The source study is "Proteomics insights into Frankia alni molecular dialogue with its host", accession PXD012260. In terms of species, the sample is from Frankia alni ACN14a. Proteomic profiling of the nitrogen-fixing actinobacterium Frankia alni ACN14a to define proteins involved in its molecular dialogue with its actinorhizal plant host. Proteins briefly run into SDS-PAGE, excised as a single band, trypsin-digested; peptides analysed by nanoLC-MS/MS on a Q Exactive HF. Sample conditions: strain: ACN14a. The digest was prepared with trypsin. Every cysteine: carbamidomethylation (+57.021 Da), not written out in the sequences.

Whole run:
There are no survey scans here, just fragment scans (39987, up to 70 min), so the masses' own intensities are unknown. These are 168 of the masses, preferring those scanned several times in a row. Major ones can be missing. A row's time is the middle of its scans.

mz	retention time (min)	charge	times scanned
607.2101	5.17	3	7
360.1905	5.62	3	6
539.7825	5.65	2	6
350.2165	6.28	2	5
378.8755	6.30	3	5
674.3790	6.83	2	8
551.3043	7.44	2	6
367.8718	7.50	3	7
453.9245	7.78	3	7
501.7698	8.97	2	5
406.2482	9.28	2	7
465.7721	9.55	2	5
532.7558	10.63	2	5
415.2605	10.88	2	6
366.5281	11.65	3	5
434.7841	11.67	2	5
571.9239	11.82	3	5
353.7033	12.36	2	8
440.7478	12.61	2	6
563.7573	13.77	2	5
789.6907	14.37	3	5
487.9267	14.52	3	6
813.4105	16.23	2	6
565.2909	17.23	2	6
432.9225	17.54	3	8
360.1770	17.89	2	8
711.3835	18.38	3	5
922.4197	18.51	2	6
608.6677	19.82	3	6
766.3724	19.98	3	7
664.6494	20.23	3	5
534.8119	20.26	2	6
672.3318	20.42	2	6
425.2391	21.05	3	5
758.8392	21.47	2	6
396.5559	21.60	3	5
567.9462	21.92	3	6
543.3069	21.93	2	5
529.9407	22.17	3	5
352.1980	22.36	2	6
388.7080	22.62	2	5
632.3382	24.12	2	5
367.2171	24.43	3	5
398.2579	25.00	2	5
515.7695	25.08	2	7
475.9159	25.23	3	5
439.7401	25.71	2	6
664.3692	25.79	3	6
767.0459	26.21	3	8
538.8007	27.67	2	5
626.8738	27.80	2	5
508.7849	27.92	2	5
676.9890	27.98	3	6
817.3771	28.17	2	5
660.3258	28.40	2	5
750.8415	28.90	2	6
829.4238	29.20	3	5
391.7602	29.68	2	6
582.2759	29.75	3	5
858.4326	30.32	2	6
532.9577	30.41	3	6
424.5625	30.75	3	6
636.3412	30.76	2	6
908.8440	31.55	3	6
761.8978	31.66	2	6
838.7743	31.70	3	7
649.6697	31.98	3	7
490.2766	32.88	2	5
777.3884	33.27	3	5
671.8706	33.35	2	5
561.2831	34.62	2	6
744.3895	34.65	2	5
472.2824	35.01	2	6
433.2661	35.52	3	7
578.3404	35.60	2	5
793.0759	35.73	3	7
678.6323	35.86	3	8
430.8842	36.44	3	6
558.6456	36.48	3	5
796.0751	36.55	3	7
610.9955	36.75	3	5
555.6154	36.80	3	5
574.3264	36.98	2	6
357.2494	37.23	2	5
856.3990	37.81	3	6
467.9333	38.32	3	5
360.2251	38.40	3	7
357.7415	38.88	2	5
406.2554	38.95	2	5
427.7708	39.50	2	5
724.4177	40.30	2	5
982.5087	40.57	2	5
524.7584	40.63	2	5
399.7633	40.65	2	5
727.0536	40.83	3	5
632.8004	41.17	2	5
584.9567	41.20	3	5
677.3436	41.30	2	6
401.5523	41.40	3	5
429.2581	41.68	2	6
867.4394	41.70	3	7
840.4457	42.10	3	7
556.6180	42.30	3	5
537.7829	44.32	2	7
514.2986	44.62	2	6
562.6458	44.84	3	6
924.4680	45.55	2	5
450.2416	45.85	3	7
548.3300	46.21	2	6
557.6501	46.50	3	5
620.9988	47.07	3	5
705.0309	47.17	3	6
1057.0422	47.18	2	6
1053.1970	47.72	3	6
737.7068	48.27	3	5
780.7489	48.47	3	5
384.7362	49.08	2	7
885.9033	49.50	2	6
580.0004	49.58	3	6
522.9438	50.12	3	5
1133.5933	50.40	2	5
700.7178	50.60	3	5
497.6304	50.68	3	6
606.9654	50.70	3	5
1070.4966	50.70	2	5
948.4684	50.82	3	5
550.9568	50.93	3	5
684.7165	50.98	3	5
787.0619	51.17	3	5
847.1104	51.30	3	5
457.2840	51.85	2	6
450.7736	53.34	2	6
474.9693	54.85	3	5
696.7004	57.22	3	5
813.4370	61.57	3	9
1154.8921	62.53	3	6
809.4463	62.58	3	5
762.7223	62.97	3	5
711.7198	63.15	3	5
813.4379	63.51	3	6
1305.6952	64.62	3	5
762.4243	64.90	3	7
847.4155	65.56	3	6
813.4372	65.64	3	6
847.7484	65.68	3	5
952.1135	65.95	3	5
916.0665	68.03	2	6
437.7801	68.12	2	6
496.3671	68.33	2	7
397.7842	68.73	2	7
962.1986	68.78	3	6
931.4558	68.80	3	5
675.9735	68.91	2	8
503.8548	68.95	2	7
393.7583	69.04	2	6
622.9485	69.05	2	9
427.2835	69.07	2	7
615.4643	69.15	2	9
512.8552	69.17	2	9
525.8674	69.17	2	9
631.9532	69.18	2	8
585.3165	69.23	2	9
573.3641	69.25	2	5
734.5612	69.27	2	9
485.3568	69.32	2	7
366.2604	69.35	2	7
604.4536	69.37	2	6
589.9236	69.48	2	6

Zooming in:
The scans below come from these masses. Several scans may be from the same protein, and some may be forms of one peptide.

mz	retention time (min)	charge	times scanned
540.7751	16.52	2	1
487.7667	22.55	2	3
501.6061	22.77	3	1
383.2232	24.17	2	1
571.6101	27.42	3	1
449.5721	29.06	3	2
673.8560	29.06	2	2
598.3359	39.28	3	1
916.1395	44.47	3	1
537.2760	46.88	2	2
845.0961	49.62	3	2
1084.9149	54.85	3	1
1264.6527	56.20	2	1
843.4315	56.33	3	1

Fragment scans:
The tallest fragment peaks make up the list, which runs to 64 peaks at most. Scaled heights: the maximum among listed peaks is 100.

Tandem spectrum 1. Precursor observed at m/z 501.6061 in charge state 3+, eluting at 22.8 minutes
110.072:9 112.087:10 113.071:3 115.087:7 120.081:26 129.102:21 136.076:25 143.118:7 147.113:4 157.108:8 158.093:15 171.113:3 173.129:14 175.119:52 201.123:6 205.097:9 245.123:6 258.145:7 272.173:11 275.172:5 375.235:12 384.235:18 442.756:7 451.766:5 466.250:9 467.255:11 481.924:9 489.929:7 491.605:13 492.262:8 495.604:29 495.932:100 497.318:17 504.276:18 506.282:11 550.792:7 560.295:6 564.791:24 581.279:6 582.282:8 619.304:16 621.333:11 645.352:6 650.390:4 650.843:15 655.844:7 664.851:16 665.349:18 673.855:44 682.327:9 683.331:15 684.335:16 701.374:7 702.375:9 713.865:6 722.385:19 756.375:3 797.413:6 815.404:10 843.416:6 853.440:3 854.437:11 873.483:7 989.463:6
Fragment matches:
- 175.119: y1 +R
- 375.235: y3 +LS
- 504.276: y4 +E
- 619.304: y5 +D
- 560.295: y10^2
- 673.855: y13^2 +GGL
- 384.235: b4
- 497.318: b5 +L
- 442.756: b9^2
- 564.791: b11^2 +DE
- 621.333: b12^2 +L
- 664.851: b13^2 +S
- 157.108: y1-H2O
- 158.093: y1-NH3
- 245.123: y2-NH3
- 815.404: y7-NH3
- 989.463: y9-NH3
- 655.844: b13-H2O^2
- 495.604: precursor-H2O^3
- 495.932: precursor-NH3^3
- 143.118: internal-GL-CO
- 171.113: internal-GL
- 173.129: internal-LS-CO
- 201.123: internal-LS
- 112.087: imm. R-NH3
- 665.349: b13^2+i
Rank 1: RGGLLSSGRDELSR
Match confidence: 99%
From: Sporulation-control gene (Spo0M) (FRAAL4483, Q0RHA6)

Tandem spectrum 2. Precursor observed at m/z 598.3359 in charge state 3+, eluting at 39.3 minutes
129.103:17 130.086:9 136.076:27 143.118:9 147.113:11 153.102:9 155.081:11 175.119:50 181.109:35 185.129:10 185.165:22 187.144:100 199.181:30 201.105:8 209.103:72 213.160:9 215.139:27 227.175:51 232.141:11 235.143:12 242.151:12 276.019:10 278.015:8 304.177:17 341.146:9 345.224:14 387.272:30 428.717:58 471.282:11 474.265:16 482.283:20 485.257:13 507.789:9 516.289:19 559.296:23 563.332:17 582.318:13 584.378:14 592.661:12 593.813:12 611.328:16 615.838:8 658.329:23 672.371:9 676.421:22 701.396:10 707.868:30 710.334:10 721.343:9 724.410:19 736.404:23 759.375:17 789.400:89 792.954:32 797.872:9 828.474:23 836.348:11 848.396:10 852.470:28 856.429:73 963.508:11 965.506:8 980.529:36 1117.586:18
Fragment matches:
- 175.119: y1 +R
- 232.141: y2 +G
- 345.224: y3 +L
- 482.283: y4 +H
- 611.328: y5 +E
- 724.410: y6 +L
- 852.470: y7 +Q
- 980.529: y8 +Q
- 1117.586: y9 +H
- 559.296: y9^2
- 615.838: y10^2 +L
- 736.404: y13^2 +AGL
- 792.954: y14^2 +L
- 828.474: y15^2 +A
- 209.103: b2 +HA
- 563.332: b6
- 676.421: b7 +L
- 963.508: y8-NH3
- 304.177: b3-H2O
- 181.109: a2
- 592.661: precursor-NH3^3
- 242.151: internal-LAG
Rank 1: HALAGLLHQQLEHLGR
Match confidence: 99%
From: Sporulation-control gene (Spo0M) (FRAAL4483, Q0RHA6)

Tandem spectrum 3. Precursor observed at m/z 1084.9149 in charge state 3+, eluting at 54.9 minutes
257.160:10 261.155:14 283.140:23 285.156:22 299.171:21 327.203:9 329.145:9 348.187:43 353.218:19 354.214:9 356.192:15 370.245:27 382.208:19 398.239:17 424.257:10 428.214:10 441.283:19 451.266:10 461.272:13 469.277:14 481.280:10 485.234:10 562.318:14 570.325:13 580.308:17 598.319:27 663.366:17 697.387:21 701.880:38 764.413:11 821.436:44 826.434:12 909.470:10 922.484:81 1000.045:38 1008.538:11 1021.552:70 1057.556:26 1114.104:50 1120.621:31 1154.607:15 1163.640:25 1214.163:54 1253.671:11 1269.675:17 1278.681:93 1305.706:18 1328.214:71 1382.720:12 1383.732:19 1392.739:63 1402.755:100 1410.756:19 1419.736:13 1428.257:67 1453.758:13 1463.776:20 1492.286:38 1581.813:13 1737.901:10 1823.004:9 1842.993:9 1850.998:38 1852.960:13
Fragment matches:
- 261.155: y3 +GGK
- 348.187: y4 +S
- 461.272: y5 +I
- 562.318: y6 +T
- 663.366: y7 +T
- 764.413: y8 +T
- 821.436: y9 +G
- 922.484: y10 +T
- 1021.552: y11 +V
- 1120.621: y12 +V
- 1305.706: y14 +GQ
- 1402.755: y15 +P
- 701.880: y15^2
- 1842.993: y19
- 1000.045: y20^2 +R
- 1057.556: y21^2 +D
- 1114.104: y22^2 +L
- 1163.640: y23^2 +V
- 1214.163: y24^2 +T
- 1278.681: y25^2 +E
- 1328.214: y26^2 +V
- 1392.739: y27^2 +E
- 1428.257: y28^2 +A
- 1463.776: y29^2 +A
- 1492.286: y30^2 +G
- 327.203: b4
- 398.239: b5 +A
- 469.277: b6 +A
- 598.319: b7 +E
- 697.387: b8 +V
- 826.434: b9 +E
- 1410.756: b14
- 1737.901: b17 +PET
- 1850.998: b18 +L
- 1269.675: y25-H2O^2
- 1383.732: y27-H2O^2
- 1419.736: y28-NH3^2
- 451.266: b6-H2O
- 580.308: b7-H2O
- 909.470: b10-H2O
- 1008.538: b11-H2O
- 370.245: a5
- 441.283: a6
- 570.325: a7
- 283.140: internal-PGQ
- 285.156: internal-GQV
- 299.171: internal-VGAA
- 329.145: internal-GAAE
- 382.208: internal-PGQV
- 481.280: internal-PGQVV
Rank 1: LGVGAAEVETVLDRPETLPGQVVTGTTTISGGK
Match confidence: 99%
From: Sporulation-control gene (Spo0M) (FRAAL4483, Q0RHA6)

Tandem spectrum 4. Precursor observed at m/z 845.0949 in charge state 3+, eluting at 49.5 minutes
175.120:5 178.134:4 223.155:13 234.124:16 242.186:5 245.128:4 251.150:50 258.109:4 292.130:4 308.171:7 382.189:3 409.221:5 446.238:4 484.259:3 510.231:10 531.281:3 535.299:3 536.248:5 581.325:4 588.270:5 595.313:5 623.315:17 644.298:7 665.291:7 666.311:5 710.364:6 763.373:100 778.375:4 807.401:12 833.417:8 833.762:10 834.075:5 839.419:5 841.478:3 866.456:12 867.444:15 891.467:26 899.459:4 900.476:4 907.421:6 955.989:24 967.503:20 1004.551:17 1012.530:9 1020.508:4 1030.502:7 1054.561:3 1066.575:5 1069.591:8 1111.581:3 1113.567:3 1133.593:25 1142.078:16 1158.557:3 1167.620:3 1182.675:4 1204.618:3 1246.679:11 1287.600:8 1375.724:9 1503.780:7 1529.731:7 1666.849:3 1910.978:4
Fragment matches:
- 175.120: y1 +R
- 409.221: y3 +YA
- 666.311: y6 +AGE
- 763.373: y7 +P
- 382.189: y7^2
- 891.467: y8 +K
- 446.238: y8^2
- 1004.551: y9 +L
- 1133.593: y10 +E
- 1246.679: y11 +I
- 1375.724: y12 +E
- 1503.780: y13 +Q
- 1666.849: y14 +Y
- 1910.978: y16 +PF
- 955.989: y16^2
- 1012.530: y17^2 +L
- 1113.567: y19^2 +SD
- 1142.078: y20^2 +G
- 807.401: y21^3 +H
- 251.150: b2 +LH
- 308.171: b3 +G
- 510.231: b5 +SD
- 623.315: b6 +L
- 867.444: b8 +PF
- 1030.502: b9 +Y
- 1158.557: b10 +Q
- 1287.600: b11 +E
- 644.298: b11^2
- 1529.731: b13 +IE
- 223.155: a2
- 839.419: precursor-NH3^3
- 242.186: internal-LK
- 245.128: internal-PF
- 258.109: internal-QE
- 292.130: internal-YQ
- 536.248: internal-PFYQ
- 665.291: internal-PFYQE
- 778.375: internal-PFYQEI
Rank 1: LHGSDLPFYQEIELKPAGEYAR
Match confidence: 99%
From: Sporulation-control gene (Spo0M) (FRAAL4483, Q0RHA6)

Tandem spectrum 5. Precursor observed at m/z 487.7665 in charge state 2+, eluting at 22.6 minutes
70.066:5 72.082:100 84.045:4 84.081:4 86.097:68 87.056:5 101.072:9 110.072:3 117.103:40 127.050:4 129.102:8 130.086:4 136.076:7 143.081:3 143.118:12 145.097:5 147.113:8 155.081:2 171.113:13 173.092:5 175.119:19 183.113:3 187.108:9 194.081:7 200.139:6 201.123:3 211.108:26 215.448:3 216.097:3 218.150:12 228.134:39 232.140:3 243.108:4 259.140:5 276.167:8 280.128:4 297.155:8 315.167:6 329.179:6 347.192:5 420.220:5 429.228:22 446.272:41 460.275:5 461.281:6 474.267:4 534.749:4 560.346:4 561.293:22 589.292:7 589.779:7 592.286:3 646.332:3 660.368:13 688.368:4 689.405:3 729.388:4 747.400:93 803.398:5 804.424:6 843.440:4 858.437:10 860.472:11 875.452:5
Fragment matches:
- 175.119: y1 +R
- 276.167: y2 +T
- 446.272: y4 +GI
- 660.368: y6 +VD
- 747.400: y7 +S
- 875.452: y8 +Q
- 228.134: b2 +VQ
- 315.167: b3 +S
- 259.140: y2-NH3
- 729.388: y7-H2O
- 858.437: y8-NH3
- 429.228: y8-H2O^2
- 211.108: b2-NH3
- 297.155: b3-H2O
- 200.139: a2
- 143.118: internal-GI-CO
- 171.113: internal-GI
- 187.108: internal-SV
- 216.097: internal-QS
- 72.082: imm. V
- 84.045: imm. Q-NH3
- 86.097: imm. L/I
- 101.072: imm. Q
Rank 1: VQSVDGITR
Match confidence: 99%
From: Transcription regulator AsnC/Lrp ligand binding domain-containing protein (FRAAL5817, Q0RDL9)

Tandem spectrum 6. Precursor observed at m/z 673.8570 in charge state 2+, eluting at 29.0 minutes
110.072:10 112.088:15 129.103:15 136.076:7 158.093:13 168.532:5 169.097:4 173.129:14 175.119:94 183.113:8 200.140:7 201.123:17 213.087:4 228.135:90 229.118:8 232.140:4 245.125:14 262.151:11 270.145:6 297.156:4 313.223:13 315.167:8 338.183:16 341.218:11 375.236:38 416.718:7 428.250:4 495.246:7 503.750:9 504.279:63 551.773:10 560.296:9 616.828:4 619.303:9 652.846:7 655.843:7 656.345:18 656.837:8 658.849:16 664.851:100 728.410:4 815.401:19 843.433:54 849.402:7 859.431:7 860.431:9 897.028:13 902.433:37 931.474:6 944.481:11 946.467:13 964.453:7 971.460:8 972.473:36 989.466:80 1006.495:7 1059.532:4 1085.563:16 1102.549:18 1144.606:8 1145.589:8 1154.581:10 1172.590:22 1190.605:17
Against scan 1, this peptide measures about 156.10 Da lighter. Shared peaks include scan 1's y1, y3, y4, y5 and y10^2. Shifted by that mass: that scan's b4 to 228.135 (b3 here), b5 to 341.218 (b4 here).
Fragment matches:
- 175.119: y1 +R
- 262.151: y2 +S
- 375.236: y3 +L
- 504.279: y4 +E
- 619.303: y5 +D
- 416.718: y7^2 +GR
- 1006.495: y9 +SS
- 503.750: y9^2
- 560.296: y10^2 +L
- 616.828: y11^2 +L
- 228.135: b3 +GGL
- 341.218: b4 +L
- 428.250: b5 +S
- 728.410: b8 +SGR
- 843.433: b9 +D
- 972.473: b10 +E
- 1085.563: b11 +L
- 1172.590: b12 +S
- 158.093: y1-NH3
- 245.125: y2-NH3
- 815.401: y7-NH3
- 902.433: y8-NH3
- 989.466: y9-NH3
- 1102.549: y10-NH3
- 551.773: y10-NH3^2
- 1154.581: b12-H2O
- 200.140: a3
- 313.223: a4
- 944.481: a10
- 664.851: precursor-H2O^2
- 173.129: internal-LS-CO
- 183.113: internal-LS-H2O
- 201.123: internal-LS
- 112.088: imm. R-NH3
Rank 1: GGLLSSGRDELSR
Match confidence: 99%
From: Sporulation-control gene (Spo0M) (FRAAL4483, Q0RHA6)

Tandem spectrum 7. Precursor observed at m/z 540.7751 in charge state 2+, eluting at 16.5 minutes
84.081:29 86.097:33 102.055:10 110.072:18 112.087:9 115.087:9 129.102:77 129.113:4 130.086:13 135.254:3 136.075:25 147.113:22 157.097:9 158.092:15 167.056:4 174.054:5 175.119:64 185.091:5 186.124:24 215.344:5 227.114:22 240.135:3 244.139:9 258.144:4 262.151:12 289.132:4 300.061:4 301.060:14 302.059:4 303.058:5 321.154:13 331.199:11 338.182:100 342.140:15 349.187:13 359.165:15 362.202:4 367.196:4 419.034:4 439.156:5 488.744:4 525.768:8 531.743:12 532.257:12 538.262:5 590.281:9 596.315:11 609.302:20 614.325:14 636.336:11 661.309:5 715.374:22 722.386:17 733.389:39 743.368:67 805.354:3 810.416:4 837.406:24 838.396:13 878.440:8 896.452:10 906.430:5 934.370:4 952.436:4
Fragment matches:
- 175.119: y1 +R
- 338.182: y2 +Y
- 538.262: y4 +AE
- 609.302: y5 +A
- 722.386: y6 +I
- 837.406: y7 +D
- 244.139: b2 +SR
- 359.165: b3 +D
- 614.325: b6 +IAA
- 743.368: b7 +E
- 906.430: b8 +Y
- 158.092: y1-NH3
- 321.154: y2-NH3
- 488.744: y8-NH3^2
- 227.114: b2-NH3
- 342.140: b3-NH3
- 596.315: b6-H2O
- 715.374: a7
- 878.440: a8
- 532.257: precursor-NH3^2
- 86.097: imm. L/I
- 102.055: imm. E
- 112.087: imm. R-NH3
- 129.113: imm. R
- 136.075: imm. Y
Rank 1: SRDIAAEYR
Match confidence: 99%
From: Uncharacterized protein (FRAAL4496, Q0RH93)

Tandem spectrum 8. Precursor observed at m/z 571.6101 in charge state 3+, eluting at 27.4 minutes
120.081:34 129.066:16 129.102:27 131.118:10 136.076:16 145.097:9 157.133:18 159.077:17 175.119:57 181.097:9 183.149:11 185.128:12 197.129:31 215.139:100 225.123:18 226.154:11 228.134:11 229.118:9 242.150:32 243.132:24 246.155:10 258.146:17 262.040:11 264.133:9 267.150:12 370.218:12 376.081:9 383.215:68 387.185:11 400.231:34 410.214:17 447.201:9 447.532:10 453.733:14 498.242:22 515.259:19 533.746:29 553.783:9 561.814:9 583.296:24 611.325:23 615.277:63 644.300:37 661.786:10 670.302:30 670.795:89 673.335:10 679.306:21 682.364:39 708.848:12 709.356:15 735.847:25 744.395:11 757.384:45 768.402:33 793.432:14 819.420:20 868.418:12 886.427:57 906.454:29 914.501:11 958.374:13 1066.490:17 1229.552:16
Fragment matches:
- 175.119: y1 +R
- 246.155: y2 +A
- 383.215: y3 +H
- 498.242: y4 +D
- 611.325: y5 +L
- 682.364: y6 +A
- 819.420: y7 +H
- 410.214: y7^2
- 906.454: y8 +S
- 453.733: y8^2
- 1066.490: y9 +C
- 533.746: y9^2
- 1229.552: y10 +Y
- 615.277: y10^2
- 679.306: y11^2 +Q
- 735.847: y12^2 +I
- 243.132: b2 +EI
- 670.302: y11-H2O^2
- 670.795: y11-NH3^2
- 225.123: b2-H2O
- 215.139: a2
- 157.133: internal-AL-CO
- 185.128: internal-AL
- 229.118: internal-LD
- 242.150: internal-IQ
- 136.076: imm. Y
Rank 1: EIIQYCSHALDHAR
Match confidence: 99%
From: Uncharacterized protein (FRAAL4496, Q0RH93)
Probably mixed in: TGVELEDGPAR (2+), giving b2 159.077, b3 258.146, b4 387.185, y4 400.231, y5 515.259, y6 644.300, y7 757.384, y8 886.427

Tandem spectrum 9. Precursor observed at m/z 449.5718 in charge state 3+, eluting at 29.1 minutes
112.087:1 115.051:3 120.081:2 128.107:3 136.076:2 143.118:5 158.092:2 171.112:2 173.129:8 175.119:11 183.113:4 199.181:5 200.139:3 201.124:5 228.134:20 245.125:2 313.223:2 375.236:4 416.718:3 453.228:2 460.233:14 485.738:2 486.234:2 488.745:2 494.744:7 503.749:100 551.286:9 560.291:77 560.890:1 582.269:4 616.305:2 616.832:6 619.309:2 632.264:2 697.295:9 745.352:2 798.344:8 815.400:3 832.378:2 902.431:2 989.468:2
The same neutral mass as scan 6, in a different charge state and at about the same time. The peaks in common include scan 6's b3, y1, y3, y5, y7^2, y9^2, y10^2 and y11^2.
Fragment matches:
- 175.119: y1 +R
- 375.236: y3 +LS
- 619.309: y5 +DE
- 416.718: y7^2 +GR
- 460.233: y8^2 +S
- 503.749: y9^2 +S
- 560.291: y10^2 +L
- 616.832: y11^2 +L
- 115.051: b2 +GG
- 228.134: b3 +L
- 158.092: y1-NH3
- 245.125: y2-NH3
- 815.400: y7-NH3
- 902.431: y8-NH3
- 989.468: y9-NH3
- 494.744: y9-H2O^2
- 551.286: y10-H2O^2
- 200.139: a3
- 143.118: internal-GL-CO
- 171.112: internal-GL
- 173.129: internal-LS-CO
- 183.113: internal-LS-H2O
- 201.124: internal-LS
- 112.087: imm. R-NH3
Rank 1: GGLLSSGRDELSR
Match confidence: 99%
From: Sporulation-control gene (Spo0M) (FRAAL4483, Q0RHA6)

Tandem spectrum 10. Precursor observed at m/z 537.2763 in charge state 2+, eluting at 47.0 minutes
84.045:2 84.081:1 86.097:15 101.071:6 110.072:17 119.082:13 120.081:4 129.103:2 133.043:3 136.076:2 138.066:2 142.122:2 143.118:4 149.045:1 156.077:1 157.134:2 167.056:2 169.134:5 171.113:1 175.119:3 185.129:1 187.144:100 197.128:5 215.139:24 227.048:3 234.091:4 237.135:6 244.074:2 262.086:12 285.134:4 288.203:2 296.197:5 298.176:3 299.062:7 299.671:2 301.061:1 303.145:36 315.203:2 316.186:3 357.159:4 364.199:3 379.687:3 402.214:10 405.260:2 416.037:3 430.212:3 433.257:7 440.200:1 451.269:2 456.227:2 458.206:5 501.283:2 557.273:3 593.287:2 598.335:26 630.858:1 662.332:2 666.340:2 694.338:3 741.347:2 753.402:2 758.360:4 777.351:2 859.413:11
Fragment matches:
- 303.145: y2 +HF
- 402.214: y3 +V
- 501.283: y4 +V
- 598.335: y5 +P
- 299.671: y5^2
- 758.360: y6 +C
- 379.687: y6^2
- 859.413: y7 +T
- 430.212: y7^2
- 215.139: b2 +TL
- 316.186: b3 +T
- 285.134: y2-H2O
- 197.128: b2-H2O
- 298.176: b3-H2O
- 458.206: b4-H2O
- 753.402: b7-H2O
- 187.144: a2
- 234.091: internal-TC-CO
- 237.135: internal-VH
- 244.074: internal-TC-H2O
- 262.086: internal-TC
- 296.197: internal-PVV
- 357.159: internal-CPV
- 433.257: internal-PVVH
- 456.227: internal-CPVV
- 86.097: imm. L/I
- 110.072: imm. H
- 120.081: imm. F
- 133.043: imm. C(cam)
Rank 1: TLTCPVVHF
Match confidence: 99%
From: Transcription regulator AsnC/Lrp ligand binding domain-containing protein (FRAAL5817, Q0RDL9)

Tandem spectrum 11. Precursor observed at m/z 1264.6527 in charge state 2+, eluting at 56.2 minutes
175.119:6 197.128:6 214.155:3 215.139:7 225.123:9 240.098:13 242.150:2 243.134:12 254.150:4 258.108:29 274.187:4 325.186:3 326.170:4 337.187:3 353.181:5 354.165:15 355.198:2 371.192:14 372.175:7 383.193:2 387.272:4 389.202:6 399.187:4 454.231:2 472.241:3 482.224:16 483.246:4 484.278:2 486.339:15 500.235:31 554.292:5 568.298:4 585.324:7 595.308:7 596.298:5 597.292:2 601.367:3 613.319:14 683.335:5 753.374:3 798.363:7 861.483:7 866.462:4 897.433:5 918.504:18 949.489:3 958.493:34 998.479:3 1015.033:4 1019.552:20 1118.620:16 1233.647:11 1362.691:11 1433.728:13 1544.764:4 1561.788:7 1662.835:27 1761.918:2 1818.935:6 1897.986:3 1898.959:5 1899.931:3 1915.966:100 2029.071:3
Fragment matches:
- 175.119: y1 +R
- 274.187: y2 +V
- 387.272: y3 +I
- 486.339: y4 +V
- 601.367: y5 +D
- 861.483: y7 +PY
- 918.504: y8 +G
- 1019.552: y9 +T
- 1118.620: y10 +V
- 1233.647: y11 +D
- 1362.691: y12 +E
- 1433.728: y13 +A
- 1561.788: y14 +Q
- 1662.835: y15 +T
- 1818.935: y17 +GV
- 1915.966: y18 +P
- 958.493: y18^2
- 2029.071: y19 +I
- 1015.033: y19^2
- 243.134: b2 +EI
- 372.175: b3 +E
- 500.235: b4 +Q
- 613.319: b5 +I
- 866.462: b8 +PGV
- 1544.764: y14-NH3
- 1898.959: y18-NH3
- 225.123: b2-H2O
- 354.165: b3-H2O
- 482.224: b4-H2O
- 595.308: b5-H2O
- 596.298: b5-NH3
- 215.139: a2
- 472.241: a4
- 585.324: a5
- 214.155: internal-QI-CO
- 240.098: internal-EQ-H2O
- 242.150: internal-QI
- 254.150: internal-PGV
- 258.108: internal-EQ
- 353.181: internal-IEQ-H2O
- 355.198: internal-PGVT
- 371.192: internal-IEQ
- 484.278: internal-IEQI
- 554.292: internal-PGVTQA
Rank 1: EIEQIPGVTQAEDVTGPYDVIVR
Match confidence: 99%
From: Transcription regulator AsnC/Lrp ligand binding domain-containing protein (FRAAL5817, Q0RDL9)

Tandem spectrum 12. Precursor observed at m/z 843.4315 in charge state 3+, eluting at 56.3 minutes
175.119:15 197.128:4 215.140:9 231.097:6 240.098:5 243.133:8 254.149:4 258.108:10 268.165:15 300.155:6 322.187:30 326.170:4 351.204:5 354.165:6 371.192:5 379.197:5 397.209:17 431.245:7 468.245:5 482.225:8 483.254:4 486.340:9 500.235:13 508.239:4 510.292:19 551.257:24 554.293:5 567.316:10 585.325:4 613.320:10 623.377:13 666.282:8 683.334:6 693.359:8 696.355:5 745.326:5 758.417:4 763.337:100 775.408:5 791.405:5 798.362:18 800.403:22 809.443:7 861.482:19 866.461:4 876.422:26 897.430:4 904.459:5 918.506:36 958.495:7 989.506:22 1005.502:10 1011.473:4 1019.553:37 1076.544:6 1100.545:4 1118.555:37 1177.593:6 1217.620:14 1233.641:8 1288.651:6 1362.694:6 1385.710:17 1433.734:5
The same neutral mass as scan 11, at another charge and at about the same time. The peaks in common include that scan's y4, y7, y8, y9, y11, y12, y13 and y18^2.
Fragment matches:
- 175.119: y1 +R
- 486.340: y4 +VIV
- 861.482: y7 +PYD
- 431.245: y7^2
- 918.506: y8 +G
- 1019.553: y9 +T
- 1233.641: y11 +DV
- 1362.694: y12 +E
- 1433.734: y13 +A
- 958.495: y18^2
- 243.133: b2 +EI
- 500.235: b4 +EQ
- 613.320: b5 +I
- 866.461: b8 +PGV
- 354.165: b3-H2O
- 482.225: b4-H2O
- 215.140: a2
- 585.325: a5
- 254.149: internal-PGV
- 268.165: internal-IPG
- 371.192: internal-IEQ
- 483.254: internal-PGVTQ
- 554.293: internal-PGVTQA
Rank 1: EIEQIPGVTQAEDVTGPYDVIVR
Match confidence: 99%
From: Transcription regulator AsnC/Lrp ligand binding domain-containing protein (FRAAL5817, Q0RDL9)
Probably mixed in: GLEPAVELLPDGGDFR (2+), giving b3 300.155, y2 322.187, b4 397.209, b5 468.245, y5 551.257, b6 567.316, y6 666.282, b7 696.355, y7 763.337, b8 809.443, y8 876.422, y9 989.506, y10 1118.555, y11 1217.620, y12 1288.651, y13 1385.710

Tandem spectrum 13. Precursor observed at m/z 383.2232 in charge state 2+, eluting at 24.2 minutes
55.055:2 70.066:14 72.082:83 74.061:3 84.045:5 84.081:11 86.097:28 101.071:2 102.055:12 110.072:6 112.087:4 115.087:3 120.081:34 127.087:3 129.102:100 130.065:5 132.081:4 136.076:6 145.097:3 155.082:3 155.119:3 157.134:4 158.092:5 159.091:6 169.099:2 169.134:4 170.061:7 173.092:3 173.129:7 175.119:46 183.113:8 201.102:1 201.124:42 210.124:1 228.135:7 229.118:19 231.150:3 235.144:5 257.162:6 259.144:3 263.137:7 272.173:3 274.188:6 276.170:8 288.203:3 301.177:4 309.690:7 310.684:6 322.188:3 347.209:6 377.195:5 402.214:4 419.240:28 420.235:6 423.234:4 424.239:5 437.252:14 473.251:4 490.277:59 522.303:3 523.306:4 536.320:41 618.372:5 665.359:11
Fragment matches: none
Rank 1: no confident match

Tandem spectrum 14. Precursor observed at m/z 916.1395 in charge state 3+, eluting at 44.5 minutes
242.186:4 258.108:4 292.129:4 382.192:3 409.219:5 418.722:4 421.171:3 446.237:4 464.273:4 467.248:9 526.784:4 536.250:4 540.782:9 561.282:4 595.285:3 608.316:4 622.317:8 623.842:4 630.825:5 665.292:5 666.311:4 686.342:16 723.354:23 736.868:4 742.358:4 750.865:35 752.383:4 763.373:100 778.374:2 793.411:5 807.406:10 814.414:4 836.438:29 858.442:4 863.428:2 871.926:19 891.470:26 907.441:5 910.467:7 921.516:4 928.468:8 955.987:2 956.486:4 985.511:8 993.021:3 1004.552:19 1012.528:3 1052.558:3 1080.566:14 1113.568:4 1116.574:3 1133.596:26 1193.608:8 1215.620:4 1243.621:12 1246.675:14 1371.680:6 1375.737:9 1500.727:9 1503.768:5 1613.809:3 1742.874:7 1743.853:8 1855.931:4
Relative to scan 4, the neutral mass is about 213.13 Da heavier. The peaks in common include scan 4's y9, y10, y11, y12, y13, y16^2, y17^2 and y19^2. Shifted by that mass: scan 4's b2 to 464.273 (b4 here), b5 to 723.354 (b7 here), b6 to 836.438 (b8 here), b8 to 1080.566 (b10 here), b9 to 1243.621 (b11 here).
Fragment matches:
- 409.219: y3 +YAR
- 595.285: y5 +GE
- 763.373: y7 +PA
- 382.192: y7^2
- 891.470: y8 +K
- 446.237: y8^2
- 1004.552: y9 +L
- 1133.596: y10 +E
- 1246.675: y11 +I
- 623.842: y11^2
- 1375.737: y12 +E
- 1503.768: y13 +Q
- 955.987: y16^2 +PFY
- 1012.528: y17^2 +L
- 1113.568: y19^2 +SD
- 464.273: b4
- 723.354: b7 +GSD
- 836.438: b8 +L
- 418.722: b8^2
- 467.248: b9^2 +P
- 1080.566: b10 +F
- 540.782: b10^2
- 1243.621: b11 +Y
- 622.317: b11^2
- 1371.680: b12 +Q
- 686.342: b12^2
- 1500.727: b13 +E
- 750.865: b13^2
- 1613.809: b14 +I
- 807.406: b14^2
- 871.926: b15^2 +E
- 1855.931: b16 +L
- 928.468: b16^2
- 1116.574: y10-NH3
- 742.358: b13-NH3^2
- 1052.558: a10
- 1215.620: a11
- 910.467: precursor-NH3^3
- 242.186: internal-LK
- 258.108: internal-QE
- 292.129: internal-YQ
- 421.171: internal-YQE
- 536.250: internal-PFYQ
- 665.292: internal-PFYQE
- 778.374: internal-PFYQEI
- 956.486: y16^2+i
Rank 1: GRLHGSDLPFYQEIELKPAGEYAR
Match confidence: 99%
From: Sporulation-control gene (Spo0M) (FRAAL4483, Q0RHA6)

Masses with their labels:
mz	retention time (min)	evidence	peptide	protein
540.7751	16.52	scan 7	SRDIAAEYR	Uncharacterized protein (Q0RH93)
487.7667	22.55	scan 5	VQSVDGITR	Transcription regulator AsnC/Lrp ligand binding domain-containing protein (Q0RDL9)
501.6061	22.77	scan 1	RGGLLSSGRDELSR	Sporulation-control gene (Spo0M) (Q0RHA6)
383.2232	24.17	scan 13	not assigned	-
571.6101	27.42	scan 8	EIIQYCSHALDHAR	Uncharacterized protein (Q0RH93)
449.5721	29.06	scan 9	GGLLSSGRDELSR	Sporulation-control gene (Spo0M) (Q0RHA6)
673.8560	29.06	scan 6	GGLLSSGRDELSR	Sporulation-control gene (Spo0M) (Q0RHA6)
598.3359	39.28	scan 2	HALAGLLHQQLEHLGR	Sporulation-control gene (Spo0M) (Q0RHA6)
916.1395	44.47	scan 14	GRLHGSDLPFYQEIELKPAGEYAR	Sporulation-control gene (Spo0M) (Q0RHA6)
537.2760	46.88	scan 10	TLTCPVVHF	Transcription regulator AsnC/Lrp ligand binding domain-containing protein (Q0RDL9)
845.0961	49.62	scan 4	LHGSDLPFYQEIELKPAGEYAR	Sporulation-control gene (Spo0M) (Q0RHA6)
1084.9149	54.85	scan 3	LGVGAAEVETVLDRPETLPGQVVTGTTTISGGK	Sporulation-control gene (Spo0M) (Q0RHA6)
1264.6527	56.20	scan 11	EIEQIPGVTQAEDVTGPYDVIVR	Transcription regulator AsnC/Lrp ligand binding domain-containing protein (Q0RDL9)
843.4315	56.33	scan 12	EIEQIPGVTQAEDVTGPYDVIVR	Transcription regulator AsnC/Lrp ligand binding domain-containing protein (Q0RDL9)

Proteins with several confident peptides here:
- Scans 1, 2, 3, 4, 6, 9 and 14: 6 peptides of Sporulation-control gene (Spo0M) (FRAAL4483, Q0RHA6). These scans cover residues 4-36, 161-184, 209-222 and 233-248 of its 253 residues.
- Scans 5, 10, 11 and 12: 3 peptides of Transcription regulator AsnC/Lrp ligand binding domain-containing protein (FRAAL5817, Q0RDL9). These scans cover residues 21-43 and 60-77 of its 77 residues.
- Scans 7 and 8: 2 peptides of Uncharacterized protein (FRAAL4496, Q0RH93). These scans cover residues 340-353 and 380-388 of its 510 residues.